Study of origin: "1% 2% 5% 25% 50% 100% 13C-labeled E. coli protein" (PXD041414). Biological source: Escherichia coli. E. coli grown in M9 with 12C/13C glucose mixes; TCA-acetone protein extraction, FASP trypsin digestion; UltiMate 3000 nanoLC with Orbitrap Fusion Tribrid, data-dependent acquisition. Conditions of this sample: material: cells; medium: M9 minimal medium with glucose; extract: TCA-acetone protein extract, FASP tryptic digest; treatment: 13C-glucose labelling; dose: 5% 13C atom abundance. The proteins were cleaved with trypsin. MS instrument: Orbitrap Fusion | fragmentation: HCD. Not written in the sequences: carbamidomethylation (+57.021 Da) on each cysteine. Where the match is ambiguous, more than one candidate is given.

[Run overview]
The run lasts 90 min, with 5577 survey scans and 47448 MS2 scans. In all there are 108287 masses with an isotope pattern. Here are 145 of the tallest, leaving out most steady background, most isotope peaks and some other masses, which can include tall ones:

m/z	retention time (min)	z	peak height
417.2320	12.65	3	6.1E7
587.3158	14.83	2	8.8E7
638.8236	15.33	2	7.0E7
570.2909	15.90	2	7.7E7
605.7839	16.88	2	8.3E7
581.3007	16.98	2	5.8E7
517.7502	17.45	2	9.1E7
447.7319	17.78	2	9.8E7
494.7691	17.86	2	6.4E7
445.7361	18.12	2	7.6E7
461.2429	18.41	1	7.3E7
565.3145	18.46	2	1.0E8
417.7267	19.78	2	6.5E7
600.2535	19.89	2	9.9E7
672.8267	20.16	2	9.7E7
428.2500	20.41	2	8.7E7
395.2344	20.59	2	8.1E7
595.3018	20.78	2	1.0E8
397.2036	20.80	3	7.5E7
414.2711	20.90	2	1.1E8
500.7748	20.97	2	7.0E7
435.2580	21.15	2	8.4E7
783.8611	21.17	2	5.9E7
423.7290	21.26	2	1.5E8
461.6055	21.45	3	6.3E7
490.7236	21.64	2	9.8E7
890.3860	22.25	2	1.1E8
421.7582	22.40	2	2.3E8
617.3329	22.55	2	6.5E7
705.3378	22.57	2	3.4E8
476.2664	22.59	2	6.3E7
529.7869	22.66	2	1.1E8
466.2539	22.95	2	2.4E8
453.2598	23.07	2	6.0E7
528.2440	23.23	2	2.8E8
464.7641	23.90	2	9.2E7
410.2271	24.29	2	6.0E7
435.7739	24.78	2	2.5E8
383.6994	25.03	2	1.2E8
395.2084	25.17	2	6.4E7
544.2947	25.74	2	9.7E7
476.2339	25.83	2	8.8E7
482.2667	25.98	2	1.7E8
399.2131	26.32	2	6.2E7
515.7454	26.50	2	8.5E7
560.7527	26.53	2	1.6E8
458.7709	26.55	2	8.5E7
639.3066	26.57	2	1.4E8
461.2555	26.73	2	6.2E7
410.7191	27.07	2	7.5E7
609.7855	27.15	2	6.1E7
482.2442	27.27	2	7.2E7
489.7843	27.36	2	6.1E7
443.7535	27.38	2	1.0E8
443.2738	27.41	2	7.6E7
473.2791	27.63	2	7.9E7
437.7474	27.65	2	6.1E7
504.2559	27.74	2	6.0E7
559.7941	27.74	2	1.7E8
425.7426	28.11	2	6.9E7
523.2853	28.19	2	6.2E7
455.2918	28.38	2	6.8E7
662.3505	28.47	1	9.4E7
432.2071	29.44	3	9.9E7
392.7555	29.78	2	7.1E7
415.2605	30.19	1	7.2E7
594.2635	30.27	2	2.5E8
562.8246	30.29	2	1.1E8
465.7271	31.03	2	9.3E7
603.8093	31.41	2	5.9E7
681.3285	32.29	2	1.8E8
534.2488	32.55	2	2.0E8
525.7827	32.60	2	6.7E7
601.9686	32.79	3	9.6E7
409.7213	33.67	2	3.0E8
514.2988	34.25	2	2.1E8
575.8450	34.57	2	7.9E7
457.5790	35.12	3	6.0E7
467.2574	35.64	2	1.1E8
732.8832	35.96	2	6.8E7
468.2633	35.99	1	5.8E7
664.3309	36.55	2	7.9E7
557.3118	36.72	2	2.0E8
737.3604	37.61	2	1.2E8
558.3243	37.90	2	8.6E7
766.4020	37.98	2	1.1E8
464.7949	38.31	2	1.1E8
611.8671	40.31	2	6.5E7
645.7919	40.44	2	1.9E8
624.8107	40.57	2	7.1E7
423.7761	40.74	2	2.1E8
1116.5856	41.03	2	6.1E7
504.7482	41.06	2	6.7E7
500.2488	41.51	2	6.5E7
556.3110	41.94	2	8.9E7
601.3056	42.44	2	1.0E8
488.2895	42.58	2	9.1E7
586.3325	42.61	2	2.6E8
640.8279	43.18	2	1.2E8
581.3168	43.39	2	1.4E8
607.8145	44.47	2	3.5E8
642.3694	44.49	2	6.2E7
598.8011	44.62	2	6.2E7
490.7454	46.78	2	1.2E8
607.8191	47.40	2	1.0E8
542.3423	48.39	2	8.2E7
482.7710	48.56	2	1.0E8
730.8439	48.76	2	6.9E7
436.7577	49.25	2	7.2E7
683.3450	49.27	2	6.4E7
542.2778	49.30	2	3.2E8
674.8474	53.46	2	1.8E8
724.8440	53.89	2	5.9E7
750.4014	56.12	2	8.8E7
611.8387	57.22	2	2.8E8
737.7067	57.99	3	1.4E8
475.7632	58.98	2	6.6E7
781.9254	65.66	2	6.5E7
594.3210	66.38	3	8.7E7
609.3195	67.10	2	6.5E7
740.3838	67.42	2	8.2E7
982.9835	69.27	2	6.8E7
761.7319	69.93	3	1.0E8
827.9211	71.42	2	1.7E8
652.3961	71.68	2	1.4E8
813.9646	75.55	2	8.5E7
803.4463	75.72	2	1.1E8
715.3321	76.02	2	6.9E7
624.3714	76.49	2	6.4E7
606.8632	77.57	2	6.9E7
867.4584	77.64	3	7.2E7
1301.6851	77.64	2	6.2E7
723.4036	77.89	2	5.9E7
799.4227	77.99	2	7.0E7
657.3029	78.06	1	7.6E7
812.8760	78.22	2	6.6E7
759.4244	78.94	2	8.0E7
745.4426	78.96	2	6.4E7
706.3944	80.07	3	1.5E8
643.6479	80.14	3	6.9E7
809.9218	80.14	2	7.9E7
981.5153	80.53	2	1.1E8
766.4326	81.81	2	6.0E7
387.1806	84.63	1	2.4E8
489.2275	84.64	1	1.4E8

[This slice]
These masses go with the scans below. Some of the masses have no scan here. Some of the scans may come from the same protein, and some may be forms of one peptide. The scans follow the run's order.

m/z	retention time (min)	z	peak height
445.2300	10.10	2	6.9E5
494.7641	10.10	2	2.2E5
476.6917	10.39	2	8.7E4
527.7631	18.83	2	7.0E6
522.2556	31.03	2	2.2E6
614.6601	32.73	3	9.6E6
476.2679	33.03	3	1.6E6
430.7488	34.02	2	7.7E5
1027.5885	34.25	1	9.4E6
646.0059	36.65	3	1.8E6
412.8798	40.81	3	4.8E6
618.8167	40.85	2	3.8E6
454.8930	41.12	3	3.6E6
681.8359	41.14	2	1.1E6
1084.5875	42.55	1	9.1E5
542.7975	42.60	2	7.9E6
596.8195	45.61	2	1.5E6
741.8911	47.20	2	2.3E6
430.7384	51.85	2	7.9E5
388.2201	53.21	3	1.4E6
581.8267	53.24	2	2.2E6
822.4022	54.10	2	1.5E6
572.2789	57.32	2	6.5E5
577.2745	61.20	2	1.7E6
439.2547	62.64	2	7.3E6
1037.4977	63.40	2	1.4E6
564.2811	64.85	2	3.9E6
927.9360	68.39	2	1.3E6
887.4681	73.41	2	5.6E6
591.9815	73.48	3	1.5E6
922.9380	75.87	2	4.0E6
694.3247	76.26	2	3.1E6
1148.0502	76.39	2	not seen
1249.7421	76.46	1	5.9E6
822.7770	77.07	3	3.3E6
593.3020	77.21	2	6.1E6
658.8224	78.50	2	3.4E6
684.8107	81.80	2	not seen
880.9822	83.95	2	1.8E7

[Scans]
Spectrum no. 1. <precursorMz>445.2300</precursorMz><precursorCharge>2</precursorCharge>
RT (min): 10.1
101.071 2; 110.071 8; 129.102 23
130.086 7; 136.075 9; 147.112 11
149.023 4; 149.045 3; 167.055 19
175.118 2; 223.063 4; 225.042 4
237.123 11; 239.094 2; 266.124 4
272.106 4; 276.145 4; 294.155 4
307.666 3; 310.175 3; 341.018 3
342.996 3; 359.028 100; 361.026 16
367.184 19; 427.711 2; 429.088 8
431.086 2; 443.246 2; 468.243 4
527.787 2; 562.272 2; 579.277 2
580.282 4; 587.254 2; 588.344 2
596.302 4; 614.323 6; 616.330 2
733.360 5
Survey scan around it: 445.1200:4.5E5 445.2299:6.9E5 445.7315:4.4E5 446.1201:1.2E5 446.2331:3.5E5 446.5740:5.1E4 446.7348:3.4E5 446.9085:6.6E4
Leading candidate: GVHQSAYK - 0.99
Protein: Asparagine synthetase B [glutamine-hydrolyzing] (asnB, P22106)
Annotation: 147.112 is y(1) +K; 310.175 is y(2) +Y; 468.243 is y(4) +SA; 596.302 is y(5) +Q; 733.360 is y(6) +H; 367.184 is y(6) 2+; 294.155 is b(3) +GVH; 580.282 is b(6) +QSA; 130.086 is y(1)-NH3; 579.277 is y(5)-NH3; 276.145 is b(3)-H2O; 562.272 is b(6)-H2O; 129.102 is a(2); 101.071 is immonium Q; 110.071 is immonium H; 136.075 is immonium Y

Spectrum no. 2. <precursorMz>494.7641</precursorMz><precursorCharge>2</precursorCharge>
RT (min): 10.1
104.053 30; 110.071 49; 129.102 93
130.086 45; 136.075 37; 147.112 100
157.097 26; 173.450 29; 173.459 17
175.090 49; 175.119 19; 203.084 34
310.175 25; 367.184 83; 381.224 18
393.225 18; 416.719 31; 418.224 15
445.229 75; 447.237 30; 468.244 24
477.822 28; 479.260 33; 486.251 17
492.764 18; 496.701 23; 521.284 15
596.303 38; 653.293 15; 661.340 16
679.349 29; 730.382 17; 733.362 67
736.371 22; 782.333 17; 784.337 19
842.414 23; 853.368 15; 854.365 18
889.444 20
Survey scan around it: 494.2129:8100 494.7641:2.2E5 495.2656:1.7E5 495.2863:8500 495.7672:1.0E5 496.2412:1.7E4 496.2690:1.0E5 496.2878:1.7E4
Compared with scan 1, this peptide measures about 99.07 Da heavier. The two peak together, so the shorter may have broken off the longer in the ion source. Recurring here: that scan's y(1), y(2), y(4), y(5), y(6) and y(6) 2+. Moved by the same mass: scan 1's b(3) to 393.225 (b(4) here), b(6) to 679.349 (b(7) here).
Leading candidate: VGVHQSAYK - 0.99
Protein: Asparagine synthetase B [glutamine-hydrolyzing] (asnB, P22106)
Annotation: 147.112 is y(1) +K; 310.175 is y(2) +Y; 468.244 is y(4) +SA; 596.303 is y(5) +Q; 733.362 is y(6) +H; 367.184 is y(6) 2+; 416.719 is y(7) 2+ +V; 889.444 is y(8) +G; 445.229 is y(8) 2+; 157.097 is b(2) +VG; 393.225 is b(4) +VH; 521.284 is b(5) +Q; 679.349 is b(7) +SA; 842.414 is b(8) +Y; 130.086 is y(1)-NH3; 661.340 is b(7)-H2O; 129.102 is a(2); 486.251 is precursor-NH3 2+; 110.071 is immonium H; 136.075 is immonium Y

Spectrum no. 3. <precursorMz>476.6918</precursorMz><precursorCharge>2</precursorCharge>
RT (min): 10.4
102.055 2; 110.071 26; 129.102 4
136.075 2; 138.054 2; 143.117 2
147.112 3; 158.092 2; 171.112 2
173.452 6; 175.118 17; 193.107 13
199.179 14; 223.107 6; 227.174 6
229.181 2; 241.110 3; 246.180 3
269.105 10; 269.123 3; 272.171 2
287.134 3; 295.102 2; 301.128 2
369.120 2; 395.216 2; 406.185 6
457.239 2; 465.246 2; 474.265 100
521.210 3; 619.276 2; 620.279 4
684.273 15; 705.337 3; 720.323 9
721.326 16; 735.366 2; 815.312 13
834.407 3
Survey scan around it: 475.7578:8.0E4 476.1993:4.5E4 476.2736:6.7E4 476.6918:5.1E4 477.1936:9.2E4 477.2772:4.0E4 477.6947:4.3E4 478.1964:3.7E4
Leading candidate: HMYDCAR - 0.99
Protein: Asparagine synthetase B [glutamine-hydrolyzing] (asnB, P22106)
Annotation: 175.118 is y(1) +R; 406.185 is y(3) +CA; 521.210 is y(4) +D; 684.273 is y(5) +Y; 815.312 is y(6) +M; 269.105 is b(2) +HM; 158.092 is y(1)-NH3; 241.110 is a(2); 110.071 is immonium H; 136.075 is immonium Y

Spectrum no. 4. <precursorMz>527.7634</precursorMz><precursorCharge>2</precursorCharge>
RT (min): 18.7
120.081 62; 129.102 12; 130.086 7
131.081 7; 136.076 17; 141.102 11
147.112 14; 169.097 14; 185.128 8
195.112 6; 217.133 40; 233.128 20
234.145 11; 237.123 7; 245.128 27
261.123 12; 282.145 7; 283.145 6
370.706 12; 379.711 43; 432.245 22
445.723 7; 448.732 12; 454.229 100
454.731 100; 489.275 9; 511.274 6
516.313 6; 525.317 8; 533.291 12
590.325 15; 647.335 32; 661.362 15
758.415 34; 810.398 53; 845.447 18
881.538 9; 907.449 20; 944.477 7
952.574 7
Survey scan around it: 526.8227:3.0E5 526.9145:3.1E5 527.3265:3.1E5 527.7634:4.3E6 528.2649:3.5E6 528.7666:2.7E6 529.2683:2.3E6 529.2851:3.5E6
Leading candidate: FPYNTPTSK - 0.99
Protein: Asparagine synthetase B [glutamine-hydrolyzing] (asnB, P22106)
Annotation: 147.112 is y(1) +K; 234.145 is y(2) +S; 432.245 is y(4) +PT; 533.291 is y(5) +T; 647.335 is y(6) +N; 810.398 is y(7) +Y; 907.449 is y(8) +P; 454.229 is y(8) 2+; 245.128 is b(2) +FP; 129.102 is y(1)-H2O; 130.086 is y(1)-NH3; 217.133 is a(2); 233.128 is PY-CO internal; 261.123 is PY internal; 120.081 is immonium F; 136.076 is immonium Y; 454.731 is y(8) 2+ iso1

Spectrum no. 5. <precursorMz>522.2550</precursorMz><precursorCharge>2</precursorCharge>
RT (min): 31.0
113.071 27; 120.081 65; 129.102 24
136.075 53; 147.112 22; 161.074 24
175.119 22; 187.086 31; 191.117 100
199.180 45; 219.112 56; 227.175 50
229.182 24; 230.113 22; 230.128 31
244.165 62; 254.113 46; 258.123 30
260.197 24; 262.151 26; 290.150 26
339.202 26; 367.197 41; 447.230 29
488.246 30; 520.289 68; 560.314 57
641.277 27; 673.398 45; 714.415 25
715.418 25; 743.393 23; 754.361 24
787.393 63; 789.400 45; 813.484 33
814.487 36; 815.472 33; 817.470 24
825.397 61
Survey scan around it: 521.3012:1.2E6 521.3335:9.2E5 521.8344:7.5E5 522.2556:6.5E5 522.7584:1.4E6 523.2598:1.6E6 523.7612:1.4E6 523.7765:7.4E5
Leading candidate: AFALYDSEK - 0.98
Protein: Asparagine synthetase B [glutamine-hydrolyzing] (asnB, P22106)
Annotation: 147.112 is y(1) +K; 641.277 is y(5); 754.361 is y(6) +L; 825.397 is y(7) +A; 219.112 is b(2) +AF; 290.150 is b(3) +A; 129.102 is y(1)-H2O; 191.117 is a(2); 120.081 is immonium F; 136.075 is immonium Y

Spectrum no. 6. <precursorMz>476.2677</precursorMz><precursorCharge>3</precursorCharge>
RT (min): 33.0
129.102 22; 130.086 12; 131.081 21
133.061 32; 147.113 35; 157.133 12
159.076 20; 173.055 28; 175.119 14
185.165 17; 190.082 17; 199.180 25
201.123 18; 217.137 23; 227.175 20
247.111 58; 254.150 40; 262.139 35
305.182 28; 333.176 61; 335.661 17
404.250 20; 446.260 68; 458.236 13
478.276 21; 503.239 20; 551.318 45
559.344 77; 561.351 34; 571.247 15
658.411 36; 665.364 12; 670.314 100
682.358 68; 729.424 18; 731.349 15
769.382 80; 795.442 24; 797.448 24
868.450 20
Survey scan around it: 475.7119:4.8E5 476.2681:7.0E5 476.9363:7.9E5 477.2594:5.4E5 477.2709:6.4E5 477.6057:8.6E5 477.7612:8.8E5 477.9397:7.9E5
Leading candidate: VSRDPDVVLLADK - 0.99
Protein: Imidazole glycerol phosphate synthase subunit HisH (hisH, P60595)
Annotation: 147.113 is y(1) +K; 262.139 is y(2) +D; 333.176 is y(3) +A; 446.260 is y(4) +L; 559.344 is y(5) +L; 658.411 is y(6) +V; 458.236 is b(4); 670.314 is b(6) +PD; 335.661 is b(6) 2+; 769.382 is b(7) +V; 868.450 is b(8) +V; 129.102 is y(1)-H2O; 130.086 is y(1)-NH3; 199.180 is LL-CO internal; 227.175 is LL internal

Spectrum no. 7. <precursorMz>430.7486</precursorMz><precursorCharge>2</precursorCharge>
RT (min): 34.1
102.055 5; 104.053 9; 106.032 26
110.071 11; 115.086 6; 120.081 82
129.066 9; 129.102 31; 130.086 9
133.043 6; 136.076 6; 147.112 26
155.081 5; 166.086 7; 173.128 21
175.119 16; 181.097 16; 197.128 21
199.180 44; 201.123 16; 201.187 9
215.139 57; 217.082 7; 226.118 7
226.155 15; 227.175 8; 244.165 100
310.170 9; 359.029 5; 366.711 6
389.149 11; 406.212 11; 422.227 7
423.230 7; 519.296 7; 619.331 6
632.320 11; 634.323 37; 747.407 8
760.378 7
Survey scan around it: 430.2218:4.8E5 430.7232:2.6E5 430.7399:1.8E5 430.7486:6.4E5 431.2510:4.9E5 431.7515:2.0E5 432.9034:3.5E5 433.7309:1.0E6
Leading candidate: LIDICVK - 0.99
Protein: tRNA pseudouridine synthase D (truD, Q57261)
Annotation: 147.112 is y(1) +K; 406.212 is y(3) +CV; 519.296 is y(4) +I; 634.323 is y(5) +D; 747.407 is y(6) +I; 227.175 is b(2) +LI; 129.102 is y(1)-H2O; 130.086 is y(1)-NH3; 199.180 is a(2); 389.149 is DIC internal; 133.043 is immonium C(cam)

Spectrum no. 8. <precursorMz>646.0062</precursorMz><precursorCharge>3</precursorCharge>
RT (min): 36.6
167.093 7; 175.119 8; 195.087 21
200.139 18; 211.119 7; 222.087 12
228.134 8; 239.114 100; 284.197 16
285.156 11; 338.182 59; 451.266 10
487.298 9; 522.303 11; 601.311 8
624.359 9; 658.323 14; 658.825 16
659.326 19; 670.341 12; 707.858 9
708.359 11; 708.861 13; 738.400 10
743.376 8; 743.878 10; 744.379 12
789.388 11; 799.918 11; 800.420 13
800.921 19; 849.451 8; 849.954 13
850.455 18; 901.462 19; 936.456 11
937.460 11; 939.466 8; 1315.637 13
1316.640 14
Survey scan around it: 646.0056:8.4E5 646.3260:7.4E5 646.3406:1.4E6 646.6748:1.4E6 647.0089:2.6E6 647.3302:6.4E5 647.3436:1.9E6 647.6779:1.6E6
Leading candidate: THVLAVN(+0.98)GEIYNHQALR - 0.80; alternatively something else - 0.20
Protein: Asparagine synthetase B [glutamine-hydrolyzing] (asnB, P22106), if the peptide is right
Annotation: 175.119 is y(1) +R; 487.298 is y(4) +QAL; 624.359 is y(5) +H; 738.400 is y(6) +N; 901.462 is y(7) +Y; 1315.637 is y(11); 658.323 is y(11) 2+; 707.858 is y(12) 2+ +V; 743.376 is y(13) 2+ +A; 799.918 is y(14) 2+ +L; 849.451 is y(15) 2+ +V; 239.114 is b(2) +TH; 338.182 is b(3) +V; 451.266 is b(4) +L; 522.303 is b(5) +A; 789.388 is b(14) 2+; 211.119 is a(2); 284.197 is VLA internal; 658.825 is y(11) 2+ iso1; 659.326 is y(11) 2+ iso2; 708.359 is y(12) 2+ iso1; 708.861 is y(12) 2+ iso2; 743.878 is y(13) 2+ iso1; 744.379 is y(13) 2+ iso2; 800.420 is y(14) 2+ iso1; 800.921 is y(14) 2+ iso2; 849.954 is y(15) 2+ iso1; 850.455 is y(15) 2+ iso2; 1316.640 is y(11) iso1

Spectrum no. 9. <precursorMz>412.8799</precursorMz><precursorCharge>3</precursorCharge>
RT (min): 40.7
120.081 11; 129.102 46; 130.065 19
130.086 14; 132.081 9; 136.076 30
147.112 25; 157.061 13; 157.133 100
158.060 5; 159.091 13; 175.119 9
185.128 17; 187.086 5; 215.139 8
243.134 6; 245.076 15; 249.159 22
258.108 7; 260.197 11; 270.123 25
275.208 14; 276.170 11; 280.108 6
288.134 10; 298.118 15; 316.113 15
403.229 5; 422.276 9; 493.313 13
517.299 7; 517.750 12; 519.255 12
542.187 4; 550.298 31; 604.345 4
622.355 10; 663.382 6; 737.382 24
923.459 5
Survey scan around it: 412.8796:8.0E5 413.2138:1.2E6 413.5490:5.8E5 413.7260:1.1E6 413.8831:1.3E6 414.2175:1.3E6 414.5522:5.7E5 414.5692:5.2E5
Leading candidate: AIEWDEAFKK - 0.99
Protein: Asparagine synthetase B [glutamine-hydrolyzing] (asnB, P22106)
Annotation: 147.112 is y(1) +K; 275.208 is y(2) +K; 422.276 is y(3) +F; 493.313 is y(4) +A; 622.355 is y(5) +E; 737.382 is y(6) +D; 923.459 is y(7) +W; 185.128 is b(2) +AI; 129.102 is y(1)-H2O; 130.086 is y(1)-NH3; 604.345 is y(5)-H2O; 517.750 is y(8)-H2O 2+; 157.133 is a(2); 215.139 is IE-CO internal; 243.134 is IE internal; 245.076 is DE internal; 276.170 is FK internal; 316.113 is DEA internal; 120.081 is immonium F; 159.091 is immonium W

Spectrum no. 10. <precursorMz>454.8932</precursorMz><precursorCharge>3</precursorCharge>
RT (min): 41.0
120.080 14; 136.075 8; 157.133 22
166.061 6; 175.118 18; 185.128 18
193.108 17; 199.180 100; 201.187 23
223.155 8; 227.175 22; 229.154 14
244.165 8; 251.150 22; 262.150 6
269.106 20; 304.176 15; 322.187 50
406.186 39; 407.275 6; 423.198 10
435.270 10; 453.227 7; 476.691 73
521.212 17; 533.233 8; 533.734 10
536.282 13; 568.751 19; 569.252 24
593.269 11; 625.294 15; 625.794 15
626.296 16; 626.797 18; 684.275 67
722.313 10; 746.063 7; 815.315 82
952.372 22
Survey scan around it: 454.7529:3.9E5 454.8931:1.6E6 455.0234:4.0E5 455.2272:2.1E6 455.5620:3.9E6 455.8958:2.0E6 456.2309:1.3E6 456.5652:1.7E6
Compared with scan 3, the neutral mass is about 410.29 Da heavier. Recurring here: that scan's y(1), y(3), y(4), y(5) and y(6).
Leading candidate: LLALHMYDCAR - 0.99
Protein: Asparagine synthetase B [glutamine-hydrolyzing] (asnB, P22106)
Annotation: 175.118 is y(1) +R; 406.186 is y(3) +CA; 521.212 is y(4) +D; 684.275 is y(5) +Y; 815.315 is y(6) +M; 952.372 is y(7) +H; 476.691 is y(7) 2+; 533.233 is y(8) 2+ +L; 568.751 is y(9) 2+ +A; 625.294 is y(10) 2+ +L; 227.175 is b(2) +LL; 199.180 is a(2); 157.133 is LA-CO internal; 185.128 is LA internal; 223.155 is LH-CO internal; 251.150 is LH internal; 269.106 is HM internal; 322.187 is ALH internal; 435.270 is LALH internal; 453.227 is ALHM internal; 136.075 is immonium Y; 533.734 is y(8) 2+ iso1; 569.252 is y(9) 2+ iso1; 625.794 is y(10) 2+ iso1; 626.296 is y(10) 2+ iso2; 626.797 is y(10) 2+ iso3

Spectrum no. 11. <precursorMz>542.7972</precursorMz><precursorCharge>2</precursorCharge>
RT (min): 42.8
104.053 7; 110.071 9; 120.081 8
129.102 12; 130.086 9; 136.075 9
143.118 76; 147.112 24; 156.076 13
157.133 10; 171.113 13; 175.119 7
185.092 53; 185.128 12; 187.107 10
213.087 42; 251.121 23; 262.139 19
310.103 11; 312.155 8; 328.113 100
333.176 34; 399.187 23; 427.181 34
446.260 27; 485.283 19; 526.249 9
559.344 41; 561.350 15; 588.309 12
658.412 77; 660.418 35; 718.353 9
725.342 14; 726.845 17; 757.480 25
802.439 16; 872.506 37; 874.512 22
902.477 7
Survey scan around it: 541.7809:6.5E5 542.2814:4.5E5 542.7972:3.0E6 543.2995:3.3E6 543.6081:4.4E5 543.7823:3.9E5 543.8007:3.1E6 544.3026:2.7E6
Against scan 6, this peptide measures about 342.20 Da lighter. Shared peaks include scan 6's y(1), y(2), y(3), y(4), y(5) and y(6). Moved by the same mass: scan 6's b(6) to 328.113 (b(3) here), b(7) to 427.181 (b(4) here), b(8) to 526.249 (b(5) here).
Leading candidate: DPDVVLLADK - 0.99
Protein: Imidazole glycerol phosphate synthase subunit HisH (hisH, P60595)
Annotation: 147.112 is y(1) +K; 262.139 is y(2) +D; 333.176 is y(3) +A; 446.260 is y(4) +L; 559.344 is y(5) +L; 658.412 is y(6) +V; 757.480 is y(7) +V; 872.506 is y(8) +D; 485.283 is y(9) 2+ +P; 213.087 is b(2) +DP; 328.113 is b(3) +D; 427.181 is b(4) +V; 526.249 is b(5) +V; 129.102 is y(1)-H2O; 130.086 is y(1)-NH3; 310.103 is b(3)-H2O; 185.092 is a(2); 399.187 is a(4); 157.133 is LA-CO internal; 185.128 is LA internal; 312.155 is PDV internal

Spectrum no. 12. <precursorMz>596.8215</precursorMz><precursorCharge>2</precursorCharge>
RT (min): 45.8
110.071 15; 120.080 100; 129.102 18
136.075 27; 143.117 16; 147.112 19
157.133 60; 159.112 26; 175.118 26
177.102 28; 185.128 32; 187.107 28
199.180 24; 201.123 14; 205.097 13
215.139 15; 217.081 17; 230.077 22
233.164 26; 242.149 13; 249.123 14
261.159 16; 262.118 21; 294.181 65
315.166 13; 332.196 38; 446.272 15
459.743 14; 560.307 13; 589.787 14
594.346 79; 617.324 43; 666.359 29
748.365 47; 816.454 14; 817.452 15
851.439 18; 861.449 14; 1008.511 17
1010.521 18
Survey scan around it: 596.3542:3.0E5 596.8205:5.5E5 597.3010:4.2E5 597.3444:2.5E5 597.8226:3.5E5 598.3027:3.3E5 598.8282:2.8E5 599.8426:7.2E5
Leading candidate: AIFLMGPTASGK - 0.99
Protein: tRNA dimethylallyltransferase (miaA, Q8XDN3)
Annotation: 147.112 is y(1) +K; 560.307 is y(6); 617.324 is y(7) +G; 748.365 is y(8) +M; 861.449 is y(9) +L; 1008.511 is y(10) +F; 185.128 is b(2) +AI; 332.196 is b(3) +F; 129.102 is y(1)-H2O; 187.107 is y(2)-NH3; 157.133 is a(2); 120.080 is immonium F

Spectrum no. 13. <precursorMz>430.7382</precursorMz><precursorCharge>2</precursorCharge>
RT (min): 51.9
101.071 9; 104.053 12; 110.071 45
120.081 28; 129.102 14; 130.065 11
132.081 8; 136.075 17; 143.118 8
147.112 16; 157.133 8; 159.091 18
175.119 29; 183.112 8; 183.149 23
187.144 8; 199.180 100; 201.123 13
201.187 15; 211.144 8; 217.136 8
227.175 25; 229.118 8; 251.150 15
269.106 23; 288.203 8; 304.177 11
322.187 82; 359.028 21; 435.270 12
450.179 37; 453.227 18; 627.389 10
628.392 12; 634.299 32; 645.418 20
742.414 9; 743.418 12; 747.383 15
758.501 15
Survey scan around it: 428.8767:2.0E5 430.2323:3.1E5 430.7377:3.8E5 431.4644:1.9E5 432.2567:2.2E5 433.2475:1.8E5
Leading candidate: LLALHMY - 0.80; alternatively something else - 0.20
Protein: Asparagine synthetase B [glutamine-hydrolyzing] (asnB, P22106), if the peptide is right
Annotation: 450.179 is y(3) +HMY; 634.299 is y(5) +AL; 747.383 is y(6) +L; 227.175 is b(2) +LL; 199.180 is a(2); 322.187 is ALH internal; 435.270 is LALH internal; 453.227 is ALHM internal; 104.053 is immonium M; 110.071 is immonium H; 136.075 is immonium Y

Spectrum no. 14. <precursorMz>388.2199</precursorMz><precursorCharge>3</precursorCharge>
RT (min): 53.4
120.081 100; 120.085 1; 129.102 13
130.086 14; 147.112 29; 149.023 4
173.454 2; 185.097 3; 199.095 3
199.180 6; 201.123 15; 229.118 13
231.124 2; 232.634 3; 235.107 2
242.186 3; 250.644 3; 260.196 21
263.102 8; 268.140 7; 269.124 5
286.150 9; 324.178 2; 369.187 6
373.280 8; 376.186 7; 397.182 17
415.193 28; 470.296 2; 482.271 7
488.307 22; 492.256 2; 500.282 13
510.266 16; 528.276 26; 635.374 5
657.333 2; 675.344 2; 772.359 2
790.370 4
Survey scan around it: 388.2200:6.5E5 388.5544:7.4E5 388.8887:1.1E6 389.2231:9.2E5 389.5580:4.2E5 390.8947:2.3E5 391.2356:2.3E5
Leading candidate: ERELFDLIK - 0.99
Protein: Imidazole glycerol phosphate synthase subunit HisH (hisH, P60595)
Annotation: 147.112 is y(1) +K; 260.196 is y(2) +I; 373.280 is y(3) +L; 488.307 is y(4) +D; 635.374 is y(5) +F; 286.150 is b(2) +ER; 415.193 is b(3) +E; 528.276 is b(4) +L; 675.344 is b(5) +F; 790.370 is b(6) +D; 129.102 is y(1)-H2O; 130.086 is y(1)-NH3; 242.186 is y(2)-H2O; 470.296 is y(4)-H2O; 268.140 is b(2)-H2O; 269.124 is b(2)-NH3; 397.182 is b(3)-H2O; 199.095 is b(3)-H2O 2+; 510.266 is b(4)-H2O; 657.333 is b(5)-H2O; 772.359 is b(6)-H2O; 500.282 is a(4); 201.123 is DL-CO internal; 229.118 is DL internal; 235.107 is FD-CO internal; 263.102 is FD internal; 376.186 is LFD internal; 120.081 is immonium F

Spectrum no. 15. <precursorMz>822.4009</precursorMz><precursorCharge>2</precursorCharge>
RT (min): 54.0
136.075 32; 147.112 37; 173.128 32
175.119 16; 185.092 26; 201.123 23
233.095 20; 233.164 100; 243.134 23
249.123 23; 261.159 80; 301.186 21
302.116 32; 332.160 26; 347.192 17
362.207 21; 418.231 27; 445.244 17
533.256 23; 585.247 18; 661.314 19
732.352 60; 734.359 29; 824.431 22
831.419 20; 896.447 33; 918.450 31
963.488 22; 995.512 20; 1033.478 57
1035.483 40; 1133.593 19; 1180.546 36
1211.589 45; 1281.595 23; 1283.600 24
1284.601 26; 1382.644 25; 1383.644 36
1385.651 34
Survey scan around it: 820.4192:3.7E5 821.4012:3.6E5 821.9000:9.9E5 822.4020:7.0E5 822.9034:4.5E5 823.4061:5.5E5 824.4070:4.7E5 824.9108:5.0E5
Leading candidate: MTSISEVTDVYGVSR - 0.95
Protein: HTH-type transcriptional repressor NsrR (nsrR, P0AF65)
Annotation: 175.119 is y(1) +R; 896.447 is y(8); 995.512 is y(9) +V; 1211.589 is y(11) +SE; 233.095 is b(2) +MT; 1382.644 is b(13); 302.116 is b(3)-H2O; 136.075 is immonium Y; 1383.644 is b(13) iso1
Another precursor seems to contribute: IFTTFDSVAQDAAEK, charge 2, m/z 821.90; its peaks: 147.112 is y(1); 261.159 is b(2); 347.192 is y(3); 362.207 is b(3); 418.231 is y(4); 533.256 is y(5); 661.314 is y(6); 732.352 is y(7); 831.419 is y(8); 918.450 is y(9); 1033.478 is y(10); 1180.546 is y(11); 1281.595 is y(12)

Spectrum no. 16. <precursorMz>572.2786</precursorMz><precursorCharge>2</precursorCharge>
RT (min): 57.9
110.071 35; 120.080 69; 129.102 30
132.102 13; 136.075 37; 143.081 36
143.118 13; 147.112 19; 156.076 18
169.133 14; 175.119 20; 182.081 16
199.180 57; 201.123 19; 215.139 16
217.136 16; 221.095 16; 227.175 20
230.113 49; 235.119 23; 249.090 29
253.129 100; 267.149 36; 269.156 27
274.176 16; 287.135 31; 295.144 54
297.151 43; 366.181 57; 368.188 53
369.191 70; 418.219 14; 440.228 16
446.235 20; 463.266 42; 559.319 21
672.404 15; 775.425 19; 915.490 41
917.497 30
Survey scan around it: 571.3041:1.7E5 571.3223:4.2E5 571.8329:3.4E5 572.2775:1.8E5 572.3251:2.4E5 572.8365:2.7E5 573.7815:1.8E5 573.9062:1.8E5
Leading candidate: M(+15.99)TDFGLPLPH - 0.70; alternatively something else - 0.30
Protein: Imidazole glycerol phosphate synthase subunit HisH (hisH, P60595), if the peptide is right
Annotation: 156.076 is y(1) +H; 253.129 is y(2) +P; 463.266 is y(4) +PL; 249.090 is b(2) +M(+15.99)T; 235.119 is y(2)-H2O; 221.095 is a(2); 110.071 is immonium H; 120.080 is immonium F

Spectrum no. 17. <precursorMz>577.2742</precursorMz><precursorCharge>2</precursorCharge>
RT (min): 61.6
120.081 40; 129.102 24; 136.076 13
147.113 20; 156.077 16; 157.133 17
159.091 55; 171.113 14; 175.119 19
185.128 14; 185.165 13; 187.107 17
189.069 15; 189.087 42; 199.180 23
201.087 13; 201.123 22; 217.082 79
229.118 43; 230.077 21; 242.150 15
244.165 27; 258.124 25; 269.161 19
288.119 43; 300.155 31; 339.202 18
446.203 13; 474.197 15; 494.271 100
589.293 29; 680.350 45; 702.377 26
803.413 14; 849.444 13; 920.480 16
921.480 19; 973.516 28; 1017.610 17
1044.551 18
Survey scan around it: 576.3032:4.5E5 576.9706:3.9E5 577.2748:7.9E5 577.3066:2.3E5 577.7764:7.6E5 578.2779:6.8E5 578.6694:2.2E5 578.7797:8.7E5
Leading candidate: SEAWWPQLH - 0.99
Protein: Asparagine synthetase B [glutamine-hydrolyzing] (asnB, P22106)
Annotation: 156.077 is y(1) +H; 269.161 is y(2) +L; 494.271 is y(4) +PQ; 680.350 is y(5) +W; 217.082 is b(2) +SE; 288.119 is b(3) +A; 474.197 is b(4) +W; 189.087 is a(2); 446.203 is a(4); 339.202 is PQL internal; 159.091 is immonium W

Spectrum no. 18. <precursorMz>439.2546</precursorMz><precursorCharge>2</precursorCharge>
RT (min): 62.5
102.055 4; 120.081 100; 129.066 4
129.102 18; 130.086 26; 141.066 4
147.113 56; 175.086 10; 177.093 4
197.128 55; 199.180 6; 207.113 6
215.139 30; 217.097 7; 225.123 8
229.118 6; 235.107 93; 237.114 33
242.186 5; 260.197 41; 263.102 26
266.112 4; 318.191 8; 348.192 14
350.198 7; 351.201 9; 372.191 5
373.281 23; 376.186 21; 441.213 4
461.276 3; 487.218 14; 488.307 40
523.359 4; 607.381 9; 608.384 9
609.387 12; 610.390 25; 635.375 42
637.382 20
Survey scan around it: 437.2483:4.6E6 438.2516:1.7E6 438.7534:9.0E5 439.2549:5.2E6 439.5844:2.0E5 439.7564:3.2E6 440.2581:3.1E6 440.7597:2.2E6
Against scan 14, this peptide measures about 285.14 Da lighter. Recurring here: that scan's y(1), y(2), y(3), y(4) and y(5).
Leading candidate: ELFDLIK - 0.99
Protein: Imidazole glycerol phosphate synthase subunit HisH (hisH, P60595)
Annotation: 147.113 is y(1) +K; 260.197 is y(2) +I; 373.281 is y(3) +L; 488.307 is y(4) +D; 635.375 is y(5) +F; 318.191 is y(5) 2+; 129.102 is y(1)-H2O; 130.086 is y(1)-NH3; 242.186 is y(2)-H2O; 225.123 is b(2)-H2O; 372.191 is b(3)-H2O; 487.218 is b(4)-H2O; 102.055 is a(1); 215.139 is a(2); 229.118 is DL internal; 235.107 is FD-CO internal; 263.102 is FD internal; 376.186 is LFD internal; 120.081 is immonium F

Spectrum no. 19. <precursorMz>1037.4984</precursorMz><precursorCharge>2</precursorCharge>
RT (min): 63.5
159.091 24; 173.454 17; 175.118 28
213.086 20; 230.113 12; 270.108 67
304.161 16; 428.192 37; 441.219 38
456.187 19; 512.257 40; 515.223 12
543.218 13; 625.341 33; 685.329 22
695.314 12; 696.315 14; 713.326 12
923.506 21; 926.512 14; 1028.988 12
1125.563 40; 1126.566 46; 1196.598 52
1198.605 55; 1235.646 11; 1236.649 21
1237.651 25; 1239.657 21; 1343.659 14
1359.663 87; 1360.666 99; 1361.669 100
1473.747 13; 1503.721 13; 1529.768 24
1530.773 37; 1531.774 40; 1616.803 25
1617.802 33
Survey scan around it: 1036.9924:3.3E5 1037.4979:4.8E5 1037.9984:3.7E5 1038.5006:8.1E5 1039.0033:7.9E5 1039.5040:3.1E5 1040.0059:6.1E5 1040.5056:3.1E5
Leading candidate: GPDWSGIYASDNAILAHER via the M+2 peak - 0.99
Protein: Asparagine synthetase B [glutamine-hydrolyzing] (asnB, P22106)
Annotation: 175.118 is y(1) +R; 304.161 is y(2) +E; 441.219 is y(3) +H; 512.257 is y(4) +A; 625.341 is y(5) +L; 923.506 is y(8) +NAI; 1125.563 is y(10) +SD; 1196.598 is y(11) +A; 1359.663 is y(12) +Y; 1529.768 is y(14) +GI; 1616.803 is y(15) +S; 270.108 is b(3) +GPD; 456.187 is b(4) +W; 543.218 is b(5) +S; 713.326 is b(7) +GI; 695.314 is b(7)-H2O; 428.192 is a(4); 515.223 is a(5); 685.329 is a(7); 213.086 is PD internal; 159.091 is immonium W; 696.315 is b(7)-H2O iso1; 1126.566 is y(10) iso1; 1360.666 is y(12) iso1; 1361.669 is y(12) iso2; 1530.773 is y(14) iso1; 1531.774 is y(14) iso2; 1617.802 is y(15) iso1

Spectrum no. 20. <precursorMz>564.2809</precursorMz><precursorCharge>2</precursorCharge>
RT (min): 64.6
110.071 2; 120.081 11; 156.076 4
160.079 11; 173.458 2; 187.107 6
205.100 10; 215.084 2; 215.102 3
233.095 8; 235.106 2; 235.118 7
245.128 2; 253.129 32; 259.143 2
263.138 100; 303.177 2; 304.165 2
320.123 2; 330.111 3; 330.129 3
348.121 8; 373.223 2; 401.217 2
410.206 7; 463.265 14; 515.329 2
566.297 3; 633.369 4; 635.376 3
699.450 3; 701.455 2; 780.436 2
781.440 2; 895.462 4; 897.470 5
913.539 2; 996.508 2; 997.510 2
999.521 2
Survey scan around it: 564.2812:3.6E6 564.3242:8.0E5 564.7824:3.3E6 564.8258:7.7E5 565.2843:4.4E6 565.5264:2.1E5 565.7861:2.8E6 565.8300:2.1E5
Leading candidate: MTDFGLPLPH - 0.99
Protein: Imidazole glycerol phosphate synthase subunit HisH (hisH, P60595)
Annotation: 156.076 is y(1) +H; 253.129 is y(2) +P; 463.265 is y(4) +PL; 633.369 is y(6) +GL; 780.436 is y(7) +F; 895.462 is y(8) +D; 996.508 is y(9) +T; 233.095 is b(2) +MT; 348.121 is b(3) +D; 235.118 is y(2)-H2O; 215.084 is b(2)-H2O; 330.111 is b(3)-H2O; 205.100 is a(2); 320.123 is a(3); 110.071 is immonium H; 120.081 is immonium F; 997.510 is y(9) iso1

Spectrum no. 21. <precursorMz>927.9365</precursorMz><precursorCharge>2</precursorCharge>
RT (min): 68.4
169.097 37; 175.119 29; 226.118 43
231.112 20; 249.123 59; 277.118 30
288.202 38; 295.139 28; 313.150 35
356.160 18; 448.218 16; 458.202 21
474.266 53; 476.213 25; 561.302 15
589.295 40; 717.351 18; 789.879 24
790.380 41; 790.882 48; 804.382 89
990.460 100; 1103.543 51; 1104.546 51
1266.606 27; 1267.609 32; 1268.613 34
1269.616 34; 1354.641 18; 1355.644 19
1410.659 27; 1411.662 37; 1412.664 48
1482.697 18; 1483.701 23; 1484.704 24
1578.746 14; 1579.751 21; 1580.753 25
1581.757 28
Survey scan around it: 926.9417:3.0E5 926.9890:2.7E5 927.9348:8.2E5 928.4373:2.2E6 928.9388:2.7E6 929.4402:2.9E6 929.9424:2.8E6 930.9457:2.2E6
Leading candidate: EFPAGSYLWSQDGEIR - 0.99
Protein: Asparagine synthetase B [glutamine-hydrolyzing] (asnB, P22106)
Annotation: 175.119 is y(1) +R; 288.202 is y(2) +I; 474.266 is y(4) +GE; 589.295 is y(5) +D; 717.351 is y(6) +Q; 804.382 is y(7) +S; 990.460 is y(8) +W; 1103.543 is y(9) +L; 1266.606 is y(10) +Y; 1410.659 is y(12) +GS; 1578.746 is y(14) +PA; 789.879 is y(14) 2+; 277.118 is b(2) +EF; 356.160 is b(3)-H2O; 249.123 is a(2); 169.097 is PA internal; 226.118 is PAG internal; 313.150 is PAGS internal; 476.213 is PAGSY internal; 790.380 is y(14) 2+ iso1; 790.882 is y(14) 2+ iso2; 1104.546 is y(9) iso1; 1267.609 is y(10) iso1; 1268.613 is y(10) iso2; 1269.616 is y(10) iso3; 1411.662 is y(12) iso1; 1412.664 is y(12) iso2; 1579.751 is y(14) iso1; 1580.753 is y(14) iso2; 1581.757 is y(14) iso3

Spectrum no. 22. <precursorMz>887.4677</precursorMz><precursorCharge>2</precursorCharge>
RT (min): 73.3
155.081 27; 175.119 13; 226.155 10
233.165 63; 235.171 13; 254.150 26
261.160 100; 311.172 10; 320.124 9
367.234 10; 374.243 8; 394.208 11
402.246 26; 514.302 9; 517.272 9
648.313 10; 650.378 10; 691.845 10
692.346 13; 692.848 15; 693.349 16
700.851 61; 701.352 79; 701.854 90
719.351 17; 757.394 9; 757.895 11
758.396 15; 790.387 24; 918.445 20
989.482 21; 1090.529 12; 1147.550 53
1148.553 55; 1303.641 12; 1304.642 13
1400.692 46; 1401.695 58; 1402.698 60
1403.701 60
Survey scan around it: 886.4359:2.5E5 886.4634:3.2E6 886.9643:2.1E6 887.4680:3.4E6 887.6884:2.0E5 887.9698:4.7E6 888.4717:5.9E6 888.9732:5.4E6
Leading candidate: LFLPGVGTAQAAMDQVR - 0.99
Protein: Imidazole glycerol phosphate synthase subunit HisH (hisH, P60595)
Annotation: 175.119 is y(1) +R; 402.246 is y(3) +QV; 517.272 is y(4) +D; 648.313 is y(5) +M; 719.351 is y(6) +A; 790.387 is y(7) +A; 918.445 is y(8) +Q; 989.482 is y(9) +A; 1090.529 is y(10) +T; 1147.550 is y(11) +G; 1303.641 is y(13) +GV; 1400.692 is y(14) +P; 700.851 is y(14) 2+; 757.394 is y(15) 2+ +L; 261.160 is b(2) +LF; 374.243 is b(3) +L; 691.845 is y(14)-H2O 2+; 233.165 is a(2); 155.081 is PG internal; 254.150 is PGV internal; 311.172 is PGVG internal; 367.234 is LPGV internal; 692.346 is y(14)-H2O 2+ iso1; 692.848 is y(14)-H2O 2+ iso2; 693.349 is y(14)-H2O 2+ iso3; 701.352 is y(14) 2+ iso1; 701.854 is y(14) 2+ iso2; 757.895 is y(15) 2+ iso1; 758.396 is y(15) 2+ iso2; 1148.553 is y(11) iso1; 1304.642 is y(13) iso1; 1401.695 is y(14) iso1; 1402.698 is y(14) iso2; 1403.701 is y(14) iso3

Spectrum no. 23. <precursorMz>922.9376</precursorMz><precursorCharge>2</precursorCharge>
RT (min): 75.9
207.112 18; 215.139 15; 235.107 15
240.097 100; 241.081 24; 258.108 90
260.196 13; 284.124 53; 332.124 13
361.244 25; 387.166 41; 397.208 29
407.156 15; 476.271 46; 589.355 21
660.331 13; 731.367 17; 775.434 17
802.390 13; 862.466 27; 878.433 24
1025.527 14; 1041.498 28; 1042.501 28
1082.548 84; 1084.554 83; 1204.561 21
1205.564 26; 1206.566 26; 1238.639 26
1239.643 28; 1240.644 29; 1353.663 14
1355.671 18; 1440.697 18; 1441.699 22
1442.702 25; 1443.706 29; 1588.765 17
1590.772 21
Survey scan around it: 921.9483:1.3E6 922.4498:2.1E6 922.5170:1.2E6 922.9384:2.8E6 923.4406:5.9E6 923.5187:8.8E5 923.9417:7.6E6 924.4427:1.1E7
Leading candidate: EQFSDGVGYSWIDTLK - 0.99
Protein: Asparagine synthetase B [glutamine-hydrolyzing] (asnB, P22106)
Annotation: 260.196 is y(2) +LK; 361.244 is y(3) +T; 476.271 is y(4) +D; 589.355 is y(5) +I; 775.434 is y(6) +W; 862.466 is y(7) +S; 1025.527 is y(8) +Y; 1082.548 is y(9) +G; 1238.639 is y(11) +GV; 1353.663 is y(12) +D; 1440.697 is y(13) +S; 258.108 is b(2) +EQ; 240.097 is b(2)-H2O; 241.081 is b(2)-NH3; 387.166 is b(3)-H2O; 207.112 is FS-CO internal; 215.139 is TL internal; 235.107 is FS internal; 407.156 is FSDG internal; 1239.643 is y(11) iso1; 1240.644 is y(11) iso2; 1441.699 is y(13) iso1; 1442.702 is y(13) iso2; 1443.706 is y(13) iso3
Another precursor seems to contribute: LEPGELYYFAGIDEAR, charge 2, m/z 921.95; its peaks: 397.208 is b(4); 660.331 is y(6); 731.367 is y(7); 878.433 is y(8); 1041.498 is y(9); 1204.561 is y(10)

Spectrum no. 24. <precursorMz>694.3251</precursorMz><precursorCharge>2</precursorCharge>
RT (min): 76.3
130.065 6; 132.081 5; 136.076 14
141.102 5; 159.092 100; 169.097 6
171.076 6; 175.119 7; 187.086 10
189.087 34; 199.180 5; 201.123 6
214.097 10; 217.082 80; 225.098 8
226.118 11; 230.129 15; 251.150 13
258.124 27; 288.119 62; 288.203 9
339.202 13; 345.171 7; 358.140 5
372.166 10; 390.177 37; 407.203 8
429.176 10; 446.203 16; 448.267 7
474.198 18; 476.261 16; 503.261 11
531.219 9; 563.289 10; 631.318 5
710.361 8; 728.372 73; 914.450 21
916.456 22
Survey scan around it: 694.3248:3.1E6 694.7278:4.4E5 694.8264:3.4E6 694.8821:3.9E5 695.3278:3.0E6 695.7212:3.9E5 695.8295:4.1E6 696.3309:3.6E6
Relative to scan 17, this peptide measures about 234.10 Da heavier. Recurring here: scan 17's b(2), b(3) and b(4). Shifted by that mass: that scan's y(1) to 390.177 (y(3) here), y(2) to 503.261 (y(4) here), y(4) to 728.372 (y(6) here), y(5) to 914.450 (y(7) here).
Leading candidate: SEAWWPQLHSF - 0.99
Protein: Asparagine synthetase B [glutamine-hydrolyzing] (asnB, P22106)
Annotation: 390.177 is y(3) +HSF; 503.261 is y(4) +L; 631.318 is y(5) +Q; 728.372 is y(6) +P; 914.450 is y(7) +W; 217.082 is b(2) +SE; 288.119 is b(3) +A; 474.198 is b(4) +W; 372.166 is y(3)-H2O; 710.361 is y(6)-H2O; 189.087 is a(2); 446.203 is a(4); 225.098 is HS internal; 226.118 is PQ internal; 230.129 is AW-CO internal; 251.150 is LH internal; 258.124 is AW internal; 339.202 is PQL internal; 476.261 is PQLH internal; 563.289 is PQLHS internal; 159.092 is immonium W

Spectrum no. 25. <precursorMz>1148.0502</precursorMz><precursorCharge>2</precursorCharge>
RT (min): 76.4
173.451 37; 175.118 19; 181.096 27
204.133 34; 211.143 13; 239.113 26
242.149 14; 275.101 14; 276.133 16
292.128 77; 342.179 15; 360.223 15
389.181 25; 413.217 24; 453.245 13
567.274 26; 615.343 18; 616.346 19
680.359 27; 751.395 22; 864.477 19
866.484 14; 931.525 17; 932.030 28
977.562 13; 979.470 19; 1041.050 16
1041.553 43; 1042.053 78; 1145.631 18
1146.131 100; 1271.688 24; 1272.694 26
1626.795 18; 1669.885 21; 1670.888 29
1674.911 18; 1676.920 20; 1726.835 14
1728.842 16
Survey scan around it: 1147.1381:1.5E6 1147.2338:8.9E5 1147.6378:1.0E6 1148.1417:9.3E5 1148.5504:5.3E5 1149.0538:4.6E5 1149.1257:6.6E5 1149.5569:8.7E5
Leading candidate: YQFQTGSDCEVILALYQEK via the M+3 peak - 0.90
Protein: Asparagine synthetase B [glutamine-hydrolyzing] (asnB, P22106)
Annotation: 567.274 is y(4); 680.359 is y(5) +L; 751.395 is y(6) +A; 864.477 is y(7) +L; 977.562 is y(8) +I; 292.128 is b(2) +YQ; 275.101 is b(2)-NH3

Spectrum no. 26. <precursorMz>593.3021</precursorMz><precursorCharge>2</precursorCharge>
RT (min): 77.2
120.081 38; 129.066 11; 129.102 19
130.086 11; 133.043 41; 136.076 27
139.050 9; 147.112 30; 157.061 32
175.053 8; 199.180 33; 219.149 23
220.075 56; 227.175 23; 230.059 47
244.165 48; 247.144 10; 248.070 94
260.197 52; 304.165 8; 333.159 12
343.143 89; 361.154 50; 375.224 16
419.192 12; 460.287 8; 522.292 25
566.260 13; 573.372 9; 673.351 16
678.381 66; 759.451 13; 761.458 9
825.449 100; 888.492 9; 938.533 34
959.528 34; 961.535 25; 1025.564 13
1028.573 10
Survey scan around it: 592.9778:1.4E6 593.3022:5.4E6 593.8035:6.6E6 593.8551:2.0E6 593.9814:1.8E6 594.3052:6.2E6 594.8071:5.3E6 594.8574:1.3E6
Leading candidate: CSIFGVFDIK - 0.99
Protein: Asparagine synthetase B [glutamine-hydrolyzing] (asnB, P22106)
Annotation: 147.112 is y(1) +K; 260.197 is y(2) +I; 375.224 is y(3) +D; 522.292 is y(4) +F; 678.381 is y(6) +GV; 825.449 is y(7) +F; 938.533 is y(8) +I; 1025.564 is y(9) +S; 248.070 is b(2) +CS; 361.154 is b(3) +I; 129.102 is y(1)-H2O; 130.086 is y(1)-NH3; 230.059 is b(2)-H2O; 343.143 is b(3)-H2O; 133.043 is a(1); 220.075 is a(2); 333.159 is a(3); 219.149 is VF-CO internal; 247.144 is VF internal; 304.165 is FGV internal; 419.192 is GVFD internal; 120.081 is immonium F

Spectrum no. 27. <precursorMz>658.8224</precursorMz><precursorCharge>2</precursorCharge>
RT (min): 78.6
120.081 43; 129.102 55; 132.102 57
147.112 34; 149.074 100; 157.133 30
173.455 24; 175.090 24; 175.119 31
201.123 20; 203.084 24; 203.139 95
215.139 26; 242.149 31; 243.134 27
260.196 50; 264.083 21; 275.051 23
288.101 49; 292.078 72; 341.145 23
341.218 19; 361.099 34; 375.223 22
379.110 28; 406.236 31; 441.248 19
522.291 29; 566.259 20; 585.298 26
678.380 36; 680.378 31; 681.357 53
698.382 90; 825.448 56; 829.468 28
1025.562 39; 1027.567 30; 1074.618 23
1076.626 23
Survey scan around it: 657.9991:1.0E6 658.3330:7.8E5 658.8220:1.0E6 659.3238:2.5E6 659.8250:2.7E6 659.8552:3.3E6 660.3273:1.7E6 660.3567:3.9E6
Against scan 26, the neutral mass is about 131.04 Da heavier. Recurring here: that scan's y(1), y(2), y(3), y(4), y(6), y(7) and y(9). Shifted by that mass: that scan's b(2) to 379.110 (b(3) here).
Leading candidate: MCSIFGVFDIK - 0.99
Protein: Asparagine synthetase B [glutamine-hydrolyzing] (asnB, P22106)
Annotation: 147.112 is y(1) +K; 260.196 is y(2) +I; 375.223 is y(3) +D; 522.291 is y(4) +F; 678.380 is y(6) +GV; 825.448 is y(7) +F; 1025.562 is y(9) +SI; 292.078 is b(2) +MC; 379.110 is b(3) +S; 129.102 is y(1)-H2O; 361.099 is b(3)-H2O; 264.083 is a(2); 120.081 is immonium F

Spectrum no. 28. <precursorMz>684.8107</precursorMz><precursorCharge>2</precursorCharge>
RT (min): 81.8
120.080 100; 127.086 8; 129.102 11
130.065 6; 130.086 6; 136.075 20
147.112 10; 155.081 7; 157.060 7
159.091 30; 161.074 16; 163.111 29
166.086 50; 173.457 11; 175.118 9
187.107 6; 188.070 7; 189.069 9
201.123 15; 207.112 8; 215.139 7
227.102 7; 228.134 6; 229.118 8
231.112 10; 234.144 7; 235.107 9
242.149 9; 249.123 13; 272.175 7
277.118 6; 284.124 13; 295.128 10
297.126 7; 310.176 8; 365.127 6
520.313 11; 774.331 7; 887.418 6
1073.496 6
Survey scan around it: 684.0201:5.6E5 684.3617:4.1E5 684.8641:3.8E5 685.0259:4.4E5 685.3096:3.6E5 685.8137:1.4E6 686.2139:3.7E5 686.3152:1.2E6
Leading candidate: GPEFLDDLQGMF - 0.99
Protein: Asparagine synthetase B [glutamine-hydrolyzing] (asnB, P22106)
Annotation: 166.086 is y(1) +F; 297.126 is y(2) +M; 155.081 is b(2) +GP; 284.124 is b(3) +E; 774.331 is b(7); 887.418 is b(8) +L; 127.086 is a(2); 120.080 is immonium F

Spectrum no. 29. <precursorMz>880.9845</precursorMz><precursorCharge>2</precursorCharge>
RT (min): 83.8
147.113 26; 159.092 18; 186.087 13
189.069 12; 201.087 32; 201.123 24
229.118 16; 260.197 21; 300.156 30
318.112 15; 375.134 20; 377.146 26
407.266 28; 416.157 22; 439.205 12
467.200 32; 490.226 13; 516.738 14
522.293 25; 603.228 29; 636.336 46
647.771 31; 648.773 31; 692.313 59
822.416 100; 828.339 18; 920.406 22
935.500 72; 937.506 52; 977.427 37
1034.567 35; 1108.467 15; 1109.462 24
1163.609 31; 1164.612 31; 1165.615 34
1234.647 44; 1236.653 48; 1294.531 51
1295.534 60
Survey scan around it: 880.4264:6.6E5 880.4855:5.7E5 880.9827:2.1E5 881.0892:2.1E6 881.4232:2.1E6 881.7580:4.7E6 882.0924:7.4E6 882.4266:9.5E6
Leading candidate: no peptide assigned

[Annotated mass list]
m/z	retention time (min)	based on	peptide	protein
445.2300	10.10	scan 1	GVHQSAYK	asnB
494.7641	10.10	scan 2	VGVHQSAYK	asnB
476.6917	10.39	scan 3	HMYDCAR	asnB
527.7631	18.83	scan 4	FPYNTPTSK	asnB
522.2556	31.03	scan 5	AFALYDSEK	asnB
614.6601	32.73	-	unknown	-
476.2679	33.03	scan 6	VSRDPDVVLLADK	hisH
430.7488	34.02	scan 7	LIDICVK	truD
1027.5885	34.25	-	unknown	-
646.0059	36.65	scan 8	THVLAVN(+0.98)GEIYNHQALR (uncertain)	asnB, if the peptide is right
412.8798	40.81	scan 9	AIEWDEAFKK	asnB
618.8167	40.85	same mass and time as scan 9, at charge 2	AIEWDEAFKK	asnB
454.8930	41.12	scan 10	LLALHMYDCAR	asnB
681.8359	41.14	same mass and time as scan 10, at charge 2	LLALHMYDCAR	asnB
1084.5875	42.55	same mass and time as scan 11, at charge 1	DPDVVLLADK	hisH
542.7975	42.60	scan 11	DPDVVLLADK	hisH
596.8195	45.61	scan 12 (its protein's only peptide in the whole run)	AIFLMGPTASGK	miaA (rests on one peptide)
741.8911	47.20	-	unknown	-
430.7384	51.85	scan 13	LLALHMY (uncertain)	asnB, if the peptide is right
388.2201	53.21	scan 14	ERELFDLIK	hisH
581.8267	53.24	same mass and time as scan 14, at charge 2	ERELFDLIK	hisH
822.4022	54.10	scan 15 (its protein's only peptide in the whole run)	MTSISEVTDVYGVSR	nsrR (rests on one peptide)
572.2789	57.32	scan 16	M(+15.99)TDFGLPLPH (uncertain)	hisH, if the peptide is right
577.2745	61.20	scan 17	SEAWWPQLH	asnB
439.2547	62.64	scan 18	ELFDLIK	hisH
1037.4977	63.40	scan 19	GPDWSGIYASDNAILAHER via the M+2 peak	asnB
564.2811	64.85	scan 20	MTDFGLPLPH	hisH
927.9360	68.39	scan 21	EFPAGSYLWSQDGEIR	asnB
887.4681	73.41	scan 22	LFLPGVGTAQAAMDQVR	hisH
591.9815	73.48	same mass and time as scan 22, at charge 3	LFLPGVGTAQAAMDQVR	hisH
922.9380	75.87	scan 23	EQFSDGVGYSWIDTLK	asnB
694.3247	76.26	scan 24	SEAWWPQLHSF	asnB
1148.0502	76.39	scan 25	YQFQTGSDCEVILALYQEK via the M+3 peak	asnB
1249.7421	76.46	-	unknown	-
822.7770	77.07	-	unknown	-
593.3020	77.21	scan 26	CSIFGVFDIK	asnB
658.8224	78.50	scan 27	MCSIFGVFDIK	asnB
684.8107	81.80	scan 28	GPEFLDDLQGMF	asnB
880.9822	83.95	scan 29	unknown	-

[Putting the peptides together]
- Scans 1, 2, 3, 4, 5, 9, 10, 17, 19, 21, 23, 24, 25, 26, 27 and 28: 16 peptides of Asparagine synthetase B [glutamine-hydrolyzing] (asnB, P22106). These scans cover residues 1-11, 32-50, 92-131, 174-189, 261-271, 378-388, 451-466, 485-493, 528-537 and 546-554 of its 554 residues. Scans 8 and 13 may belong here too.
- Scans 6, 11, 14, 18, 20 and 22: 6 peptides of Imidazole glycerol phosphate synthase subunit HisH (hisH, P60595). These scans cover residues 29-67 and 106-115 of its 196 residues. Scan 16 may belong here too.